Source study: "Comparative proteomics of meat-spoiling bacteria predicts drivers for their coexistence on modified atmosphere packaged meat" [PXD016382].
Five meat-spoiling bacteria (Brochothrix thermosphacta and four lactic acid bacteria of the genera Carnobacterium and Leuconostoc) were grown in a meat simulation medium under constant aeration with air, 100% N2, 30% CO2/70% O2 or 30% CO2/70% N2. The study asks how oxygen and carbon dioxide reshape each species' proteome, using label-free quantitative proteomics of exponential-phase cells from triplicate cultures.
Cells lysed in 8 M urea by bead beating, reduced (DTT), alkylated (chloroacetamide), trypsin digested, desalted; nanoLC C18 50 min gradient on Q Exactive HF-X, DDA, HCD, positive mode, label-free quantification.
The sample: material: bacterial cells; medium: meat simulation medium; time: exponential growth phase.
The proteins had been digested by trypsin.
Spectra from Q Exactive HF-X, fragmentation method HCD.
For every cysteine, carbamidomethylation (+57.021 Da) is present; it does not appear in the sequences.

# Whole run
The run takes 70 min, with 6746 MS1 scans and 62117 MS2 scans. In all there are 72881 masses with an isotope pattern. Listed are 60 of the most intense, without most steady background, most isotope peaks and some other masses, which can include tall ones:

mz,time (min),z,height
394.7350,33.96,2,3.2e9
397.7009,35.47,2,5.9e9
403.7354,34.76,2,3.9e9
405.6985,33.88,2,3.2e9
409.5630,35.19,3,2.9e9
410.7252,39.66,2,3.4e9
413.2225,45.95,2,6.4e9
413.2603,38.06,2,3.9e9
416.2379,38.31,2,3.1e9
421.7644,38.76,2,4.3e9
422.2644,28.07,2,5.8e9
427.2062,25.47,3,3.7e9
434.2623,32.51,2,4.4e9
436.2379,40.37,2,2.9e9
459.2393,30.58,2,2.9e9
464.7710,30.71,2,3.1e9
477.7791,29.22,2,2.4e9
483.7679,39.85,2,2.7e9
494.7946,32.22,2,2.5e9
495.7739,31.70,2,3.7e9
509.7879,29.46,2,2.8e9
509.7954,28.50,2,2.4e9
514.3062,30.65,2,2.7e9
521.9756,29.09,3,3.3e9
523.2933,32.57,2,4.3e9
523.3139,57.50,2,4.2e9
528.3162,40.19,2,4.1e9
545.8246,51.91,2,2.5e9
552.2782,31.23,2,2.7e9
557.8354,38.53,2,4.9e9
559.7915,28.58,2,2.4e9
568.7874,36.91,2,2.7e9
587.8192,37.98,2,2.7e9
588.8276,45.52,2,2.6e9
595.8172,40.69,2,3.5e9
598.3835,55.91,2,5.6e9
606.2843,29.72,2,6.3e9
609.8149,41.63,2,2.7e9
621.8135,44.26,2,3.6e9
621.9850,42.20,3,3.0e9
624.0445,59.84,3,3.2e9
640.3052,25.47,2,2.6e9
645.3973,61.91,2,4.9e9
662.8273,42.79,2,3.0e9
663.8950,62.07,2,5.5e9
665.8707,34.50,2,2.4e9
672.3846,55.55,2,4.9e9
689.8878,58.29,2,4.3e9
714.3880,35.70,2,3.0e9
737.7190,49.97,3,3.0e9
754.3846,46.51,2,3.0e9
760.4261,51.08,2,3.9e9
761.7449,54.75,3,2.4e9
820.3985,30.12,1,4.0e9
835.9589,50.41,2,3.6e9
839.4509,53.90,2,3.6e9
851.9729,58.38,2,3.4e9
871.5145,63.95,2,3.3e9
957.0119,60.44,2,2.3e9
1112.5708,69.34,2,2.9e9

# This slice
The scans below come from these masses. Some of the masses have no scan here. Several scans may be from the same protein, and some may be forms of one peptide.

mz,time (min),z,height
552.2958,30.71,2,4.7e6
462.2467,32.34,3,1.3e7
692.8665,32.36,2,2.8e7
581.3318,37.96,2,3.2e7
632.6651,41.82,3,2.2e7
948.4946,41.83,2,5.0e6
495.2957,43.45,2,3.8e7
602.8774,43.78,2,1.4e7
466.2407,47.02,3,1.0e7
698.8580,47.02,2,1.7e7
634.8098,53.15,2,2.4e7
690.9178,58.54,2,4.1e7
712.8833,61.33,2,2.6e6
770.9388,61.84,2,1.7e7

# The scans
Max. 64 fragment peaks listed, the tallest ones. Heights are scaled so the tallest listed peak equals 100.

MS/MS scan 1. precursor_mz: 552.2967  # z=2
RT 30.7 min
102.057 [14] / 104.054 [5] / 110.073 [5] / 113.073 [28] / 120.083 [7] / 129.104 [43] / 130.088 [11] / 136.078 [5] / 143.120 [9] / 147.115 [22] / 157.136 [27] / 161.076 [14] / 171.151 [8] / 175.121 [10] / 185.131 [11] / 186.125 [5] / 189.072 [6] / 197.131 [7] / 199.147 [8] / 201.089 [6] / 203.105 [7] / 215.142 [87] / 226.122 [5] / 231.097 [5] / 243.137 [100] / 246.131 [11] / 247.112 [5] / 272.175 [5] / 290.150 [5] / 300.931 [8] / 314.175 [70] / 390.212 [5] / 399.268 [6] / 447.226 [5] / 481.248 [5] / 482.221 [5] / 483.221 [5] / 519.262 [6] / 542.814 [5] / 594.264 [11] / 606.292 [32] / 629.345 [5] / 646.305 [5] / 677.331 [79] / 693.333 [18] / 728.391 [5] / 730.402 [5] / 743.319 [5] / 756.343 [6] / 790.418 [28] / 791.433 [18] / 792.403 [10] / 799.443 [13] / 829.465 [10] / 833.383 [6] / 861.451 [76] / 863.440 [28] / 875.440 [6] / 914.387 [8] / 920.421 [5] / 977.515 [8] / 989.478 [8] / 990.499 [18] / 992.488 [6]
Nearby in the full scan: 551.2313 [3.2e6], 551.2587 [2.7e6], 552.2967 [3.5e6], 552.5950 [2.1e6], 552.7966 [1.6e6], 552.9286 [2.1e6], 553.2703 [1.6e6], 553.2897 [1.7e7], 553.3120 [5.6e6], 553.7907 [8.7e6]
Fragment matches: 175.12 = y1; 390.21 = y3; 519.26 = y4; 606.29 = y5; 677.33 = y6; 790.42 = y7; 861.45 = y8; 990.50 = y9; 243.14 = b2; 314.18 = b3; 215.14 = a2; 157.14 = AI-CO internal; 185.13 = AI internal; 201.09 = EA internal; 102.06 = imm E
Match: IEAIASENTR (firm)
Source protein: PadR family transcriptional regulator (CKN69_11015, A0A7Z8CZA1)
Looks chimeric with: LEAVVM(ox)NEGK (2+, m/z 553.29): 147.12 = y1; 447.23 = y4; 594.26 = y5; 693.33 = y6; 792.40 = y7; 863.44 = y8; 992.49 = y9

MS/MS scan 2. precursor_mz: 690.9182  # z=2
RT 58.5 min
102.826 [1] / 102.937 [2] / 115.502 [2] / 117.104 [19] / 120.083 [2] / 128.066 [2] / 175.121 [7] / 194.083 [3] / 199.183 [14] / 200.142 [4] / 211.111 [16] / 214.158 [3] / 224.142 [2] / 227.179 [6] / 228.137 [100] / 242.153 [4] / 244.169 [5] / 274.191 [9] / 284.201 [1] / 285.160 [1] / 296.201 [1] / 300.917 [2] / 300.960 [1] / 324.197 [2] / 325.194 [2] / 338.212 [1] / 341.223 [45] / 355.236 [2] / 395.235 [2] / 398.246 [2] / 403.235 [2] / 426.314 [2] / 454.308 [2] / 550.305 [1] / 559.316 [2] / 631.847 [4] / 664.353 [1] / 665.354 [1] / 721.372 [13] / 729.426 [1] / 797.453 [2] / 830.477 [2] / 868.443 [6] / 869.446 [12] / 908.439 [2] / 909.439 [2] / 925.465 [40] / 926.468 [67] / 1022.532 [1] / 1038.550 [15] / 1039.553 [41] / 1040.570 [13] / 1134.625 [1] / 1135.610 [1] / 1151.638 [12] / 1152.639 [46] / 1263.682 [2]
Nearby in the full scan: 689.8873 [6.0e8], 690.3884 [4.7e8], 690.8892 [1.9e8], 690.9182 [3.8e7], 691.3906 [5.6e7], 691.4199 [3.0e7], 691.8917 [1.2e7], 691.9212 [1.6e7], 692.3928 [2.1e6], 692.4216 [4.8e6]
Fragment matches: 244.17 = y2; 559.32 = y5; 729.43 = y7; 830.48 = y8; 227.18 = b2; 341.22 = b3; 324.20 = b3-NH3; 199.18 = a2
Match: LINPLTAVSLDPK (good)
Source protein: MFS transporter (CKN69_02220, A0A2R8A212)
Looks chimeric with: VQLIGFGNFEVR (2+, m/z 689.89): 175.12 = y1; 228.14 = b2; 274.19 = y2; 403.24 = y3; 454.31 = b4; 550.31 = y4; 664.35 = y5; 721.37 = y6; 868.44 = y7; 925.47 = y8; 1038.55 = y9; 1151.64 = y10

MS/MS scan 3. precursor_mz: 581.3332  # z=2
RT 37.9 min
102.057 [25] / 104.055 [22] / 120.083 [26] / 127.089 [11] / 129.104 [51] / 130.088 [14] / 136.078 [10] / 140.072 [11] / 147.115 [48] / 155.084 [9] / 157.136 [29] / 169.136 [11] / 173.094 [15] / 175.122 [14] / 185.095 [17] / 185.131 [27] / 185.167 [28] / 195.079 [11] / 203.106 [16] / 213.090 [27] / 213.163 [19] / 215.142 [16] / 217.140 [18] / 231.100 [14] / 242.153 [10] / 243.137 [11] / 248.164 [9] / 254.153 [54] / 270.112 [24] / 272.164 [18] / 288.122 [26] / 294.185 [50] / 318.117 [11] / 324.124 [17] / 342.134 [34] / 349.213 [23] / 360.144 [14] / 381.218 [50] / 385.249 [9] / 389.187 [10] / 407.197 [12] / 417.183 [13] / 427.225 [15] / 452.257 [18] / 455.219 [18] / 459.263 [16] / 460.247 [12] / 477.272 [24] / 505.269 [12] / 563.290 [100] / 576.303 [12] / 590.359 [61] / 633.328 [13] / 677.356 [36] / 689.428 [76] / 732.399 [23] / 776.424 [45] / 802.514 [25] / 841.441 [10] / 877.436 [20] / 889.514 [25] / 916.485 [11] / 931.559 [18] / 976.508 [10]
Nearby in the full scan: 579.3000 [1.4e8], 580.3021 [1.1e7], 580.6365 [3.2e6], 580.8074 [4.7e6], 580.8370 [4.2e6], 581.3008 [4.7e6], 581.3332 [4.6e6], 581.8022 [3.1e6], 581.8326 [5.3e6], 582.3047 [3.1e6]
Fragment matches: 147.12 = y1; 248.16 = y2; 349.21 = y3; 477.27 = y4; 590.36 = y5; 689.43 = y6; 802.51 = y7; 931.56 = y8; 231.10 = b2; 360.14 = b3; 129.10 = y1-H2O; 130.09 = y1-NH3; 459.26 = y4-H2O; 460.25 = y4-NH3; 213.09 = b2-H2O; 342.13 = b3-H2O; 455.22 = b4-H2O; 102.06 = a1; 203.11 = a2
Match: ETEIVIQTTK (good)
Source protein: DNA topoisomerase 4 subunit A (parC, A0A7Z8CX63)
Looks chimeric with: ATVIVTAGSVDK (2+, m/z 580.84): 173.09 = b2; 272.16 = b3; 385.25 = b4; 505.27 = y5; 576.30 = y6; 677.36 = y7; 776.42 = y8; 889.51 = y9

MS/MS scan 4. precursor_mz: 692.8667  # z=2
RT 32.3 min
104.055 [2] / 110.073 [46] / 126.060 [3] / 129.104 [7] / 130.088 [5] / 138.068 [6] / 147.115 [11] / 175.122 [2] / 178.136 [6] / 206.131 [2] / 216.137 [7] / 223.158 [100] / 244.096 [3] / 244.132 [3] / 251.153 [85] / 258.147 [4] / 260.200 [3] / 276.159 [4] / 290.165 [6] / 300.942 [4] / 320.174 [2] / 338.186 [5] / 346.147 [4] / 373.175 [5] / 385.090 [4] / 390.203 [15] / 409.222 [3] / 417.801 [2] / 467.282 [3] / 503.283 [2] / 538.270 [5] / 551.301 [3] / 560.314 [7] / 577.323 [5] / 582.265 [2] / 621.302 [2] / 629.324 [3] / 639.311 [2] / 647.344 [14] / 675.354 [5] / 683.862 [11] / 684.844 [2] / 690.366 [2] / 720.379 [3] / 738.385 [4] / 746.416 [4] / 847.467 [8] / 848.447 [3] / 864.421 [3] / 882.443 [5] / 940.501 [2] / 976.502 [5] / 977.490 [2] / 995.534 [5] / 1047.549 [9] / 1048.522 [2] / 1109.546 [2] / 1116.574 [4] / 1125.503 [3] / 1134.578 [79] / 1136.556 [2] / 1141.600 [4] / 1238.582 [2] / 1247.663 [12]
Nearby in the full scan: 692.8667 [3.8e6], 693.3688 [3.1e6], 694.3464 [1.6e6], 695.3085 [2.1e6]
Fragment matches: 147.12 = y1; 276.16 = y2; 390.20 = y3; 503.28 = y4; 560.31 = y5; 647.34 = y6; 746.42 = y7; 847.47 = y8; 976.50 = y9; 1047.55 = y10; 1134.58 = y11; 1247.66 = y12; 251.15 = b2; 338.19 = b3; 409.22 = b4; 538.27 = b5; 639.31 = b6; 738.39 = b7; 882.44 = b9; 995.53 = b10; 129.10 = y1-H2O; 130.09 = y1-NH3; 258.15 = y2-H2O; 373.18 = y3-NH3; 629.32 = y6-H2O; 1116.57 = y11-H2O; 320.17 = b3-H2O; 621.30 = b6-H2O; 720.38 = b7-H2O; 864.42 = b9-H2O; 223.16 = a2; 683.86 = p-H2O++; 244.10 = NE internal; 244.13 = VSG internal; 110.07 = imm H
Match: HISAETVSGINEK (firm)
Source protein: MFS transporter (CKN69_02220, A0A2R8A212)

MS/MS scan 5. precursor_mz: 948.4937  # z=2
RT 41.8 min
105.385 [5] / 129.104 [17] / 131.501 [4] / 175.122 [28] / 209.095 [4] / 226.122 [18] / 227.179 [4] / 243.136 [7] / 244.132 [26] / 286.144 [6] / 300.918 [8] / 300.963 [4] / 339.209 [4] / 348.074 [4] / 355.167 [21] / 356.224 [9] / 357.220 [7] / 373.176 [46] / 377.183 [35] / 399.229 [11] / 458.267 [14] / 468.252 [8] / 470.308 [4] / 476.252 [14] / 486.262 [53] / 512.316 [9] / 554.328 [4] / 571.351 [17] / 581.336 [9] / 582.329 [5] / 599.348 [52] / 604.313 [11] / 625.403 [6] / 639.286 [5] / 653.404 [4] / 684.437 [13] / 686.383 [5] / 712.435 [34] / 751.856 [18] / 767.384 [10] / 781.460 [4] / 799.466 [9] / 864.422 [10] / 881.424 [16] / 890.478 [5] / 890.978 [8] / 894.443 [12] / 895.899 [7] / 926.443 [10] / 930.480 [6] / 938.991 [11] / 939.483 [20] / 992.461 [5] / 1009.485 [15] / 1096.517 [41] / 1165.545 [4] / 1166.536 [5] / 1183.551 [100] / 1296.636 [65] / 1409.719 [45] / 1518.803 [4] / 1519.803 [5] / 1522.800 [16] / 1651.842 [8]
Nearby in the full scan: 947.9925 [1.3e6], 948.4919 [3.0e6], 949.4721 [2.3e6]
Fragment matches: 175.12 = y1; 377.18 = y3; 476.25 = y4; 604.31 = y5; 767.38 = y6; 881.42 = y7; 1009.49 = y8; 1096.52 = y9; 1183.55 = y10; 1296.64 = y11; 1409.72 = y12; 1522.80 = y13; 1651.84 = y14; 890.48 = y15++; 244.13 = b2; 373.18 = b3; 486.26 = b4; 599.35 = b5; 712.44 = b6; 799.47 = b7; 1518.80 = b13; 992.46 = y8-NH3; 1165.55 = y10-H2O; 226.12 = b2-H2O; 355.17 = b3-H2O; 468.25 = b4-H2O; 581.34 = b5-H2O; 781.46 = b7-H2O; 458.27 = a4; 571.35 = a5; 684.44 = a6; 938.99 = p-H2O++; 939.48 = p-NH3++; 227.18 = IL internal; 243.14 = EI internal; 356.22 = EIL internal; 890.98 = y15++ isotope; 1519.80 = b13 isotope
Match: DKEILLSSQNYQVSDR at M+1 (firm)
Source protein: DNA topoisomerase 4 subunit A (parC, A0A7Z8CX63)

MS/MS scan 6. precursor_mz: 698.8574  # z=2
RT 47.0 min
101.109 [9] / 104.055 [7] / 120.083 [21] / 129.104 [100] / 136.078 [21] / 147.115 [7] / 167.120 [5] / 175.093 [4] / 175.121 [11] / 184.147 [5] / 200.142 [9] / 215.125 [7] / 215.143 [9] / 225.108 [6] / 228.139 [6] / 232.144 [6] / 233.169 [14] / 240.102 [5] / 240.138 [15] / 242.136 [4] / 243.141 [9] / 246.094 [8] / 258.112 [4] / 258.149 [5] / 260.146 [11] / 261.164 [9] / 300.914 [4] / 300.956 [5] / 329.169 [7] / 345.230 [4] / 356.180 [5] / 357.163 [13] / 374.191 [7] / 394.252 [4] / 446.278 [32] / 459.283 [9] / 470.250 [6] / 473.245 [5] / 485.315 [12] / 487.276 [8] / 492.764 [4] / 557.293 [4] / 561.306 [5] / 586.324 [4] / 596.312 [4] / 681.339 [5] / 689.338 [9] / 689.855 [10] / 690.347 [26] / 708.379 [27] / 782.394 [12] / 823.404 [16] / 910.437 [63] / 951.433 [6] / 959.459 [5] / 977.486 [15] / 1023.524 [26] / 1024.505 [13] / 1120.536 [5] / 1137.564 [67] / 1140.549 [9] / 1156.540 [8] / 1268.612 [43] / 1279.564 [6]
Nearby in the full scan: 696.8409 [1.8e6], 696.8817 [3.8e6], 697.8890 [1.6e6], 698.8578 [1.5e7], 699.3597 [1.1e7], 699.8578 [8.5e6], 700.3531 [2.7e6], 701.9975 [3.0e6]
Fragment matches: 175.12 = y1; 232.14 = y2; 345.23 = y3; 446.28 = y4; 561.31 = y5; 708.38 = y6; 823.40 = y7; 910.44 = y8; 1023.52 = y9; 1137.56 = y10; 1268.61 = y11; 260.15 = b2; 374.19 = b3; 487.28 = b4; 689.34 = b6; 951.43 = b8; 1120.54 = y10-NH3; 242.14 = b2-H2O; 356.18 = b3-H2O; 357.16 = b3-NH3; 470.25 = b4-NH3; 101.11 = a1; 459.28 = a4; 689.86 = p-H2O++; 690.35 = p-NH3++; 200.14 = NL-CO internal; 215.14 = TL internal; 228.14 = NL internal; 246.09 = MN internal; 104.06 = imm M; 120.08 = imm F
Match: KMNLSDFDTLGR (firm)
Source protein: DNA topoisomerase 4 subunit A (parC, A0A7Z8CX63)
Looks chimeric with: GSLYGGYNIYYK (2+, m/z 699.35): 147.12 = y1; 258.15 = b3; 473.25 = y3; 977.49 = y8; 1140.55 = y9

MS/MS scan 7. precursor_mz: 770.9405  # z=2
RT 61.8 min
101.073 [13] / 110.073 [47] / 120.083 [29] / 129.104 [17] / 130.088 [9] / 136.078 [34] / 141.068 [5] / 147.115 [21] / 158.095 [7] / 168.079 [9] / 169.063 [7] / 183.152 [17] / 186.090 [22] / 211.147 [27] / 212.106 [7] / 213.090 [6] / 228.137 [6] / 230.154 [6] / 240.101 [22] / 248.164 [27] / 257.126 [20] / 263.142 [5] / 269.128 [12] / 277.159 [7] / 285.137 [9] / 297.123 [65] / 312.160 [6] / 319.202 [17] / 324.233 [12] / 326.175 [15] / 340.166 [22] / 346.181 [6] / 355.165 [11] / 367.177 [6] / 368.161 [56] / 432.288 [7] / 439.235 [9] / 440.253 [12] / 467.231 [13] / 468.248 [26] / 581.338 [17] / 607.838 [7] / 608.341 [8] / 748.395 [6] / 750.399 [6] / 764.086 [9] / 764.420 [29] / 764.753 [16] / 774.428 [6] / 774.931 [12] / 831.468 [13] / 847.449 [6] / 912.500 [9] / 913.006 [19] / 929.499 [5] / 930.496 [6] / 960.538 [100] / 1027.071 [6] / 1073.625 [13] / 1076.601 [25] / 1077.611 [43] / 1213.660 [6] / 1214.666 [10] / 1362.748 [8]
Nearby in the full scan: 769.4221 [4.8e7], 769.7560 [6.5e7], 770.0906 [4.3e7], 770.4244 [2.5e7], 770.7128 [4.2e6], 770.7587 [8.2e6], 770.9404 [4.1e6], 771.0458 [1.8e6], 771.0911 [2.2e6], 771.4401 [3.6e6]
Fragment matches: 750.40 = y6; 960.54 = y8; 1073.63 = y9; 355.17 = b4; 468.25 = b5; 581.34 = b6; 158.10 = y1-NH3; 240.10 = b3-H2O; 440.25 = a5; 324.23 = PII internal; 326.18 = DPI internal; 120.08 = imm F
Match: AADPIIPLSLFNNR (good)
Source protein: MFS transporter (CKN69_02220, A0A2R8A212)

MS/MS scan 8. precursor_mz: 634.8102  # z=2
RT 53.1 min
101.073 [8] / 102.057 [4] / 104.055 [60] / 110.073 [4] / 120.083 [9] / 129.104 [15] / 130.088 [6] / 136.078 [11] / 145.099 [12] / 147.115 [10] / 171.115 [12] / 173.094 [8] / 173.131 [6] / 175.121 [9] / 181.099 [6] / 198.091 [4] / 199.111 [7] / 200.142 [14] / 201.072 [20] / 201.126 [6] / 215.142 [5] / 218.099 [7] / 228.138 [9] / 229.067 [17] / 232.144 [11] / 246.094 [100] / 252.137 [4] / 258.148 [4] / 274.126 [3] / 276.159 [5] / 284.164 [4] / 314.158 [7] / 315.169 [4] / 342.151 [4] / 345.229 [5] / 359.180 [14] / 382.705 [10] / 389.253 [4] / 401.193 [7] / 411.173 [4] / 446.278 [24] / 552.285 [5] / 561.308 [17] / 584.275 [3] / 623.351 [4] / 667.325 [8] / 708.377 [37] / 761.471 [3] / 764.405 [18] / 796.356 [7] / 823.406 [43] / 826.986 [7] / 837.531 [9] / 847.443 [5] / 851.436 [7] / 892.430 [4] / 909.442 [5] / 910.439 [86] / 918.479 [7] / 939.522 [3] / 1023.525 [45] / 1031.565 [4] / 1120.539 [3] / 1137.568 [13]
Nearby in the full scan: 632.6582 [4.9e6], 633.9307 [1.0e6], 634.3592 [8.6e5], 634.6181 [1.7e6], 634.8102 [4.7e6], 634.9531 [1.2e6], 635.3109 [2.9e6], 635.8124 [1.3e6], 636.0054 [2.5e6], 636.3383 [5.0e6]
Compared with scan 6, this peptide measures about 128.09 Da lighter. Recurring here: that scan's y3, y4, y5, y6, y7, y8, y9 and y10. Shifted by that mass: that scan's b3 to 246.09 (b2 here), b4 to 359.18 (b3 here).
Fragment matches: 175.12 = y1; 232.14 = y2; 345.23 = y3; 446.28 = y4; 561.31 = y5; 708.38 = y6; 823.41 = y7; 910.44 = y8; 1023.53 = y9; 1137.57 = y10; 246.09 = b2; 359.18 = b3; 892.43 = y8-H2O; 1120.54 = y10-NH3; 229.07 = b2-NH3; 342.15 = b3-NH3; 218.10 = a2; 171.12 = LG internal; 173.13 = LS-CO internal; 200.14 = NL-CO internal; 201.13 = LS internal; 215.14 = TL internal; 228.14 = NL internal; 315.17 = NLS internal; 104.06 = imm M; 120.08 = imm F
Match: MNLSDFDTLGR (firm)
Source protein: DNA topoisomerase 4 subunit A (parC, A0A7Z8CX63)

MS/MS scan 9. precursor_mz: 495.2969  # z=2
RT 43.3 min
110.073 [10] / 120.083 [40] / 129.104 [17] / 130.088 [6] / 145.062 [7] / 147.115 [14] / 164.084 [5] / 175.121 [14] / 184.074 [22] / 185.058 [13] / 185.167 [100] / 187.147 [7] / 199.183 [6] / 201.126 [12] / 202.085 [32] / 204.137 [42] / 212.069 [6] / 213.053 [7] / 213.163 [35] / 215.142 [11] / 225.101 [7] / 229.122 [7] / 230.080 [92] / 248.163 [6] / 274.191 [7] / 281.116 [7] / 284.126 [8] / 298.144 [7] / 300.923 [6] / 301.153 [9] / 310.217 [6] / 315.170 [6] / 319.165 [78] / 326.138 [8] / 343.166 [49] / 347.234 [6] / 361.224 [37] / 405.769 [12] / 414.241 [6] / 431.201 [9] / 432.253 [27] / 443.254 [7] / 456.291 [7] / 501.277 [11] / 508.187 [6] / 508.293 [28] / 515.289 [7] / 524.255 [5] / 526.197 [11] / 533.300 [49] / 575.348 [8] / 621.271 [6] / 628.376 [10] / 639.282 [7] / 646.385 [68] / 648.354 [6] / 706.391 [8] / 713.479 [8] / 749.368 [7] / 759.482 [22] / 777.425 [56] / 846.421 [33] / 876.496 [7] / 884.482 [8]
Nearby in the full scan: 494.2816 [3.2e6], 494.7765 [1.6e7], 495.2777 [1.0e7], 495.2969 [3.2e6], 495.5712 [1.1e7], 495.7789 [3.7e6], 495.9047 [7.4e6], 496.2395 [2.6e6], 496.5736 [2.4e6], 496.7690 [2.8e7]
Fragment matches: 147.12 = y1; 248.16 = y2; 347.23 = y3; 575.35 = y5; 706.39 = y6; 777.43 = y7; 876.50 = y8; 213.16 = b2; 129.10 = y1-H2O; 130.09 = y1-NH3; 185.17 = a2; 431.20 = AMVE internal
Match: LVAMVEVTK (firm)
Source protein: DNA topoisomerase 4 subunit A (parC, A0A7Z8CX63)

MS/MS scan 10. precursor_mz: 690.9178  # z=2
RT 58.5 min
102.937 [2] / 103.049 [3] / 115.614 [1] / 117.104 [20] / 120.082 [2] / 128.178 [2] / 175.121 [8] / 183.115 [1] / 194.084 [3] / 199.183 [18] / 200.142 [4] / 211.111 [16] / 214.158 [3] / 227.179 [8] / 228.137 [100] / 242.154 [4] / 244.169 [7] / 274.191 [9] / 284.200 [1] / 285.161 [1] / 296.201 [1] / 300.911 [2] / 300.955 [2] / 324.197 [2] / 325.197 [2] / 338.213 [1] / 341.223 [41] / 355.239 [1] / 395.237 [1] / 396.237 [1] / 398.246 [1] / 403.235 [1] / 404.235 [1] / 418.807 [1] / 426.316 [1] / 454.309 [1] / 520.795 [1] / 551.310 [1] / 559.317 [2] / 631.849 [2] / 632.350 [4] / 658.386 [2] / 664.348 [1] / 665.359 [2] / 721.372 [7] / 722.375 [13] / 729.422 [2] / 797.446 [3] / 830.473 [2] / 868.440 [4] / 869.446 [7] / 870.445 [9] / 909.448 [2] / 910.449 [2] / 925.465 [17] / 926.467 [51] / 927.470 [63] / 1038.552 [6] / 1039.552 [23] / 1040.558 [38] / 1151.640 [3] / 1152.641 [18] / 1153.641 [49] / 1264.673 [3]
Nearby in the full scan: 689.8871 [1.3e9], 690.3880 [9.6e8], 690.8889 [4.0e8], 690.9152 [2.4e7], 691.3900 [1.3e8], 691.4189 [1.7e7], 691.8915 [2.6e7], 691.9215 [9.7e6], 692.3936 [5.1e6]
Same precursor as scan 2 and at about the same time. The peaks in common include that scan's b2, b3, y2, y5, y7 and y8.
Fragment matches: 244.17 = y2; 559.32 = y5; 658.39 = y6; 729.42 = y7; 830.47 = y8; 227.18 = b2; 341.22 = b3; 324.20 = b3-NH3; 199.18 = a2
Match: LINPLTAVSLDPK (good)
Source protein: MFS transporter (CKN69_02220, A0A2R8A212)
Looks chimeric with: VQLIGFGNFEVR (2+, m/z 689.89): 175.12 = y1; 228.14 = b2; 274.19 = y2; 403.24 = y3; 454.31 = b4; 664.35 = y5; 721.37 = y6; 868.44 = y7; 925.47 = y8; 1038.55 = y9; 1151.64 = y10

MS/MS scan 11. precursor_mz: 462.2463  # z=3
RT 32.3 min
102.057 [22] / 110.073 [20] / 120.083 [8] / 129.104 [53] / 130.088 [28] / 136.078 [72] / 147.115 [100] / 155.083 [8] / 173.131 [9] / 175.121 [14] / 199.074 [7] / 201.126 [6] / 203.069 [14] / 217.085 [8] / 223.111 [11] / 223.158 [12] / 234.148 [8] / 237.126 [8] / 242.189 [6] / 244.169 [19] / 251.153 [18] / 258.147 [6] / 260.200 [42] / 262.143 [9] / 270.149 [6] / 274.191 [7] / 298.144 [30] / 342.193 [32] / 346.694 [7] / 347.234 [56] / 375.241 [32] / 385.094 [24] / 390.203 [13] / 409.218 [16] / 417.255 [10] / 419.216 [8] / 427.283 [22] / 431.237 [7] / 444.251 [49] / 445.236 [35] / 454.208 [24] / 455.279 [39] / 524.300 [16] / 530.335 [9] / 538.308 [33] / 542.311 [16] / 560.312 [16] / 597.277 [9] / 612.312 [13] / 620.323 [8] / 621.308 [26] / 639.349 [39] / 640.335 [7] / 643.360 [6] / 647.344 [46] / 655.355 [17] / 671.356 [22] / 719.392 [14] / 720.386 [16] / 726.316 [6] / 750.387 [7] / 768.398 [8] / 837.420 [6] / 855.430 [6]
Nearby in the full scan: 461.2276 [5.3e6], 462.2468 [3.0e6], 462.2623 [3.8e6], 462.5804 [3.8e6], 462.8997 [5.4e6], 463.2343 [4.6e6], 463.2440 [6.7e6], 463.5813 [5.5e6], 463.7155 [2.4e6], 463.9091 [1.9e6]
Same neutral mass as scan 4, in a different charge state and at about the same time. Recurring here: that scan's b2, y1, y3, y5 and y6.
Fragment matches: 147.12 = y1; 390.20 = y3; 560.31 = y5; 647.34 = y6; 251.15 = b2; 129.10 = y1-H2O; 130.09 = y1-NH3; 258.15 = y2-H2O; 621.31 = b6-H2O; 223.16 = a2; 102.06 = imm E; 110.07 = imm H
Match: HISAETVSGINEK (firm)
Source protein: MFS transporter (CKN69_02220, A0A2R8A212)

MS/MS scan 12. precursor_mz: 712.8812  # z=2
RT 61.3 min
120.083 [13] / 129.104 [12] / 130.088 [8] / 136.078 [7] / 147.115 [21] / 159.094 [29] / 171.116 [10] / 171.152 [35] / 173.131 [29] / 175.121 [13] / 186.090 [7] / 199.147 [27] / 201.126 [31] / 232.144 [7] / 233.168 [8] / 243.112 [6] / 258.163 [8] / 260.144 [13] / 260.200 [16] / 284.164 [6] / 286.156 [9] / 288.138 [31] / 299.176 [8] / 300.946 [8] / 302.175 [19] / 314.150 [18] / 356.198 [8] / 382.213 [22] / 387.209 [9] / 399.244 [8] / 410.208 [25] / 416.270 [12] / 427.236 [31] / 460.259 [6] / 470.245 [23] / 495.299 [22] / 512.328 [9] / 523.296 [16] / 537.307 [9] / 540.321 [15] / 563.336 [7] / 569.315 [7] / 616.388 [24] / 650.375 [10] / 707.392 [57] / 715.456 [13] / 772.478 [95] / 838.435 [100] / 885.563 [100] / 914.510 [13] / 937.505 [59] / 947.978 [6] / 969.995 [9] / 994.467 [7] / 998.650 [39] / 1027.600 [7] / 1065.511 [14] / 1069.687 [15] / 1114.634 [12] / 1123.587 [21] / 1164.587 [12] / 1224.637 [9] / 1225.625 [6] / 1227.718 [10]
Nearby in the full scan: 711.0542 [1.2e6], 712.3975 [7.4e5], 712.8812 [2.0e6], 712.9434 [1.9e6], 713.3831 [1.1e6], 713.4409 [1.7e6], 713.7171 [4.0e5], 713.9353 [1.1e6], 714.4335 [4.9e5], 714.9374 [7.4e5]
Fragment matches: 175.12 = y1; 232.14 = y2; 416.27 = y4; 563.34 = y5; 650.38 = y6; 707.39 = y7; 838.44 = y8; 937.51 = y9; 1123.59 = y10; 1224.64 = y11; 201.13 = b2; 302.18 = b3; 286.16 = y3-NH3; 399.24 = y4-NH3; 284.16 = b3-H2O; 470.25 = b4-H2O; 569.32 = b5-H2O; 173.13 = a2; 387.21 = TWV internal; 120.08 = imm F; 159.09 = imm W
Match: SLTWVMGSFIAGR (firm)
Source protein: MFS transporter (CKN69_02220, A0A2R8A212)

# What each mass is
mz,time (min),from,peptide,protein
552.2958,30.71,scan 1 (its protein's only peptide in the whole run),IEAIASENTR,PadR family transcriptional regulator (A0A7Z8CZA1) (rests on one peptide)
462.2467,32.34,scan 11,HISAETVSGINEK,MFS transporter (A0A2R8A212)
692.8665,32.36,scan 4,HISAETVSGINEK,MFS transporter (A0A2R8A212)
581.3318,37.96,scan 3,ETEIVIQTTK,parC
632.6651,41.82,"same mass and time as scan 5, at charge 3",DKEILLSSQNYQVSDR at M+1,parC
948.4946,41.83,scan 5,DKEILLSSQNYQVSDR at M+1,parC
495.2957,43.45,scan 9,LVAMVEVTK,parC
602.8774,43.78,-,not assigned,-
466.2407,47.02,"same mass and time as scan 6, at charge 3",KMNLSDFDTLGR,parC
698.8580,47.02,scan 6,KMNLSDFDTLGR,parC
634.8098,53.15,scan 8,MNLSDFDTLGR,parC
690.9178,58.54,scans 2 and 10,LINPLTAVSLDPK,MFS transporter (A0A2R8A212)
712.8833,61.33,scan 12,SLTWVMGSFIAGR,MFS transporter (A0A2R8A212)
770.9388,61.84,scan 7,AADPIIPLSLFNNR,MFS transporter (A0A2R8A212)

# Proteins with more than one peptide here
- Scans 2, 4, 7, 10, 11 and 12: 4 peptides of MFS transporter (CKN69_02220, A0A2R8A212). These scans cover residues 250-263, 309-321, 422-434 and 439-451 of its 492 residues.
- Scans 3, 5, 6, 8 and 9: 5 peptides of DNA topoisomerase 4 subunit A (parC, A0A7Z8CX63). These scans cover residues 725-736 and 754-788 of its 822 residues.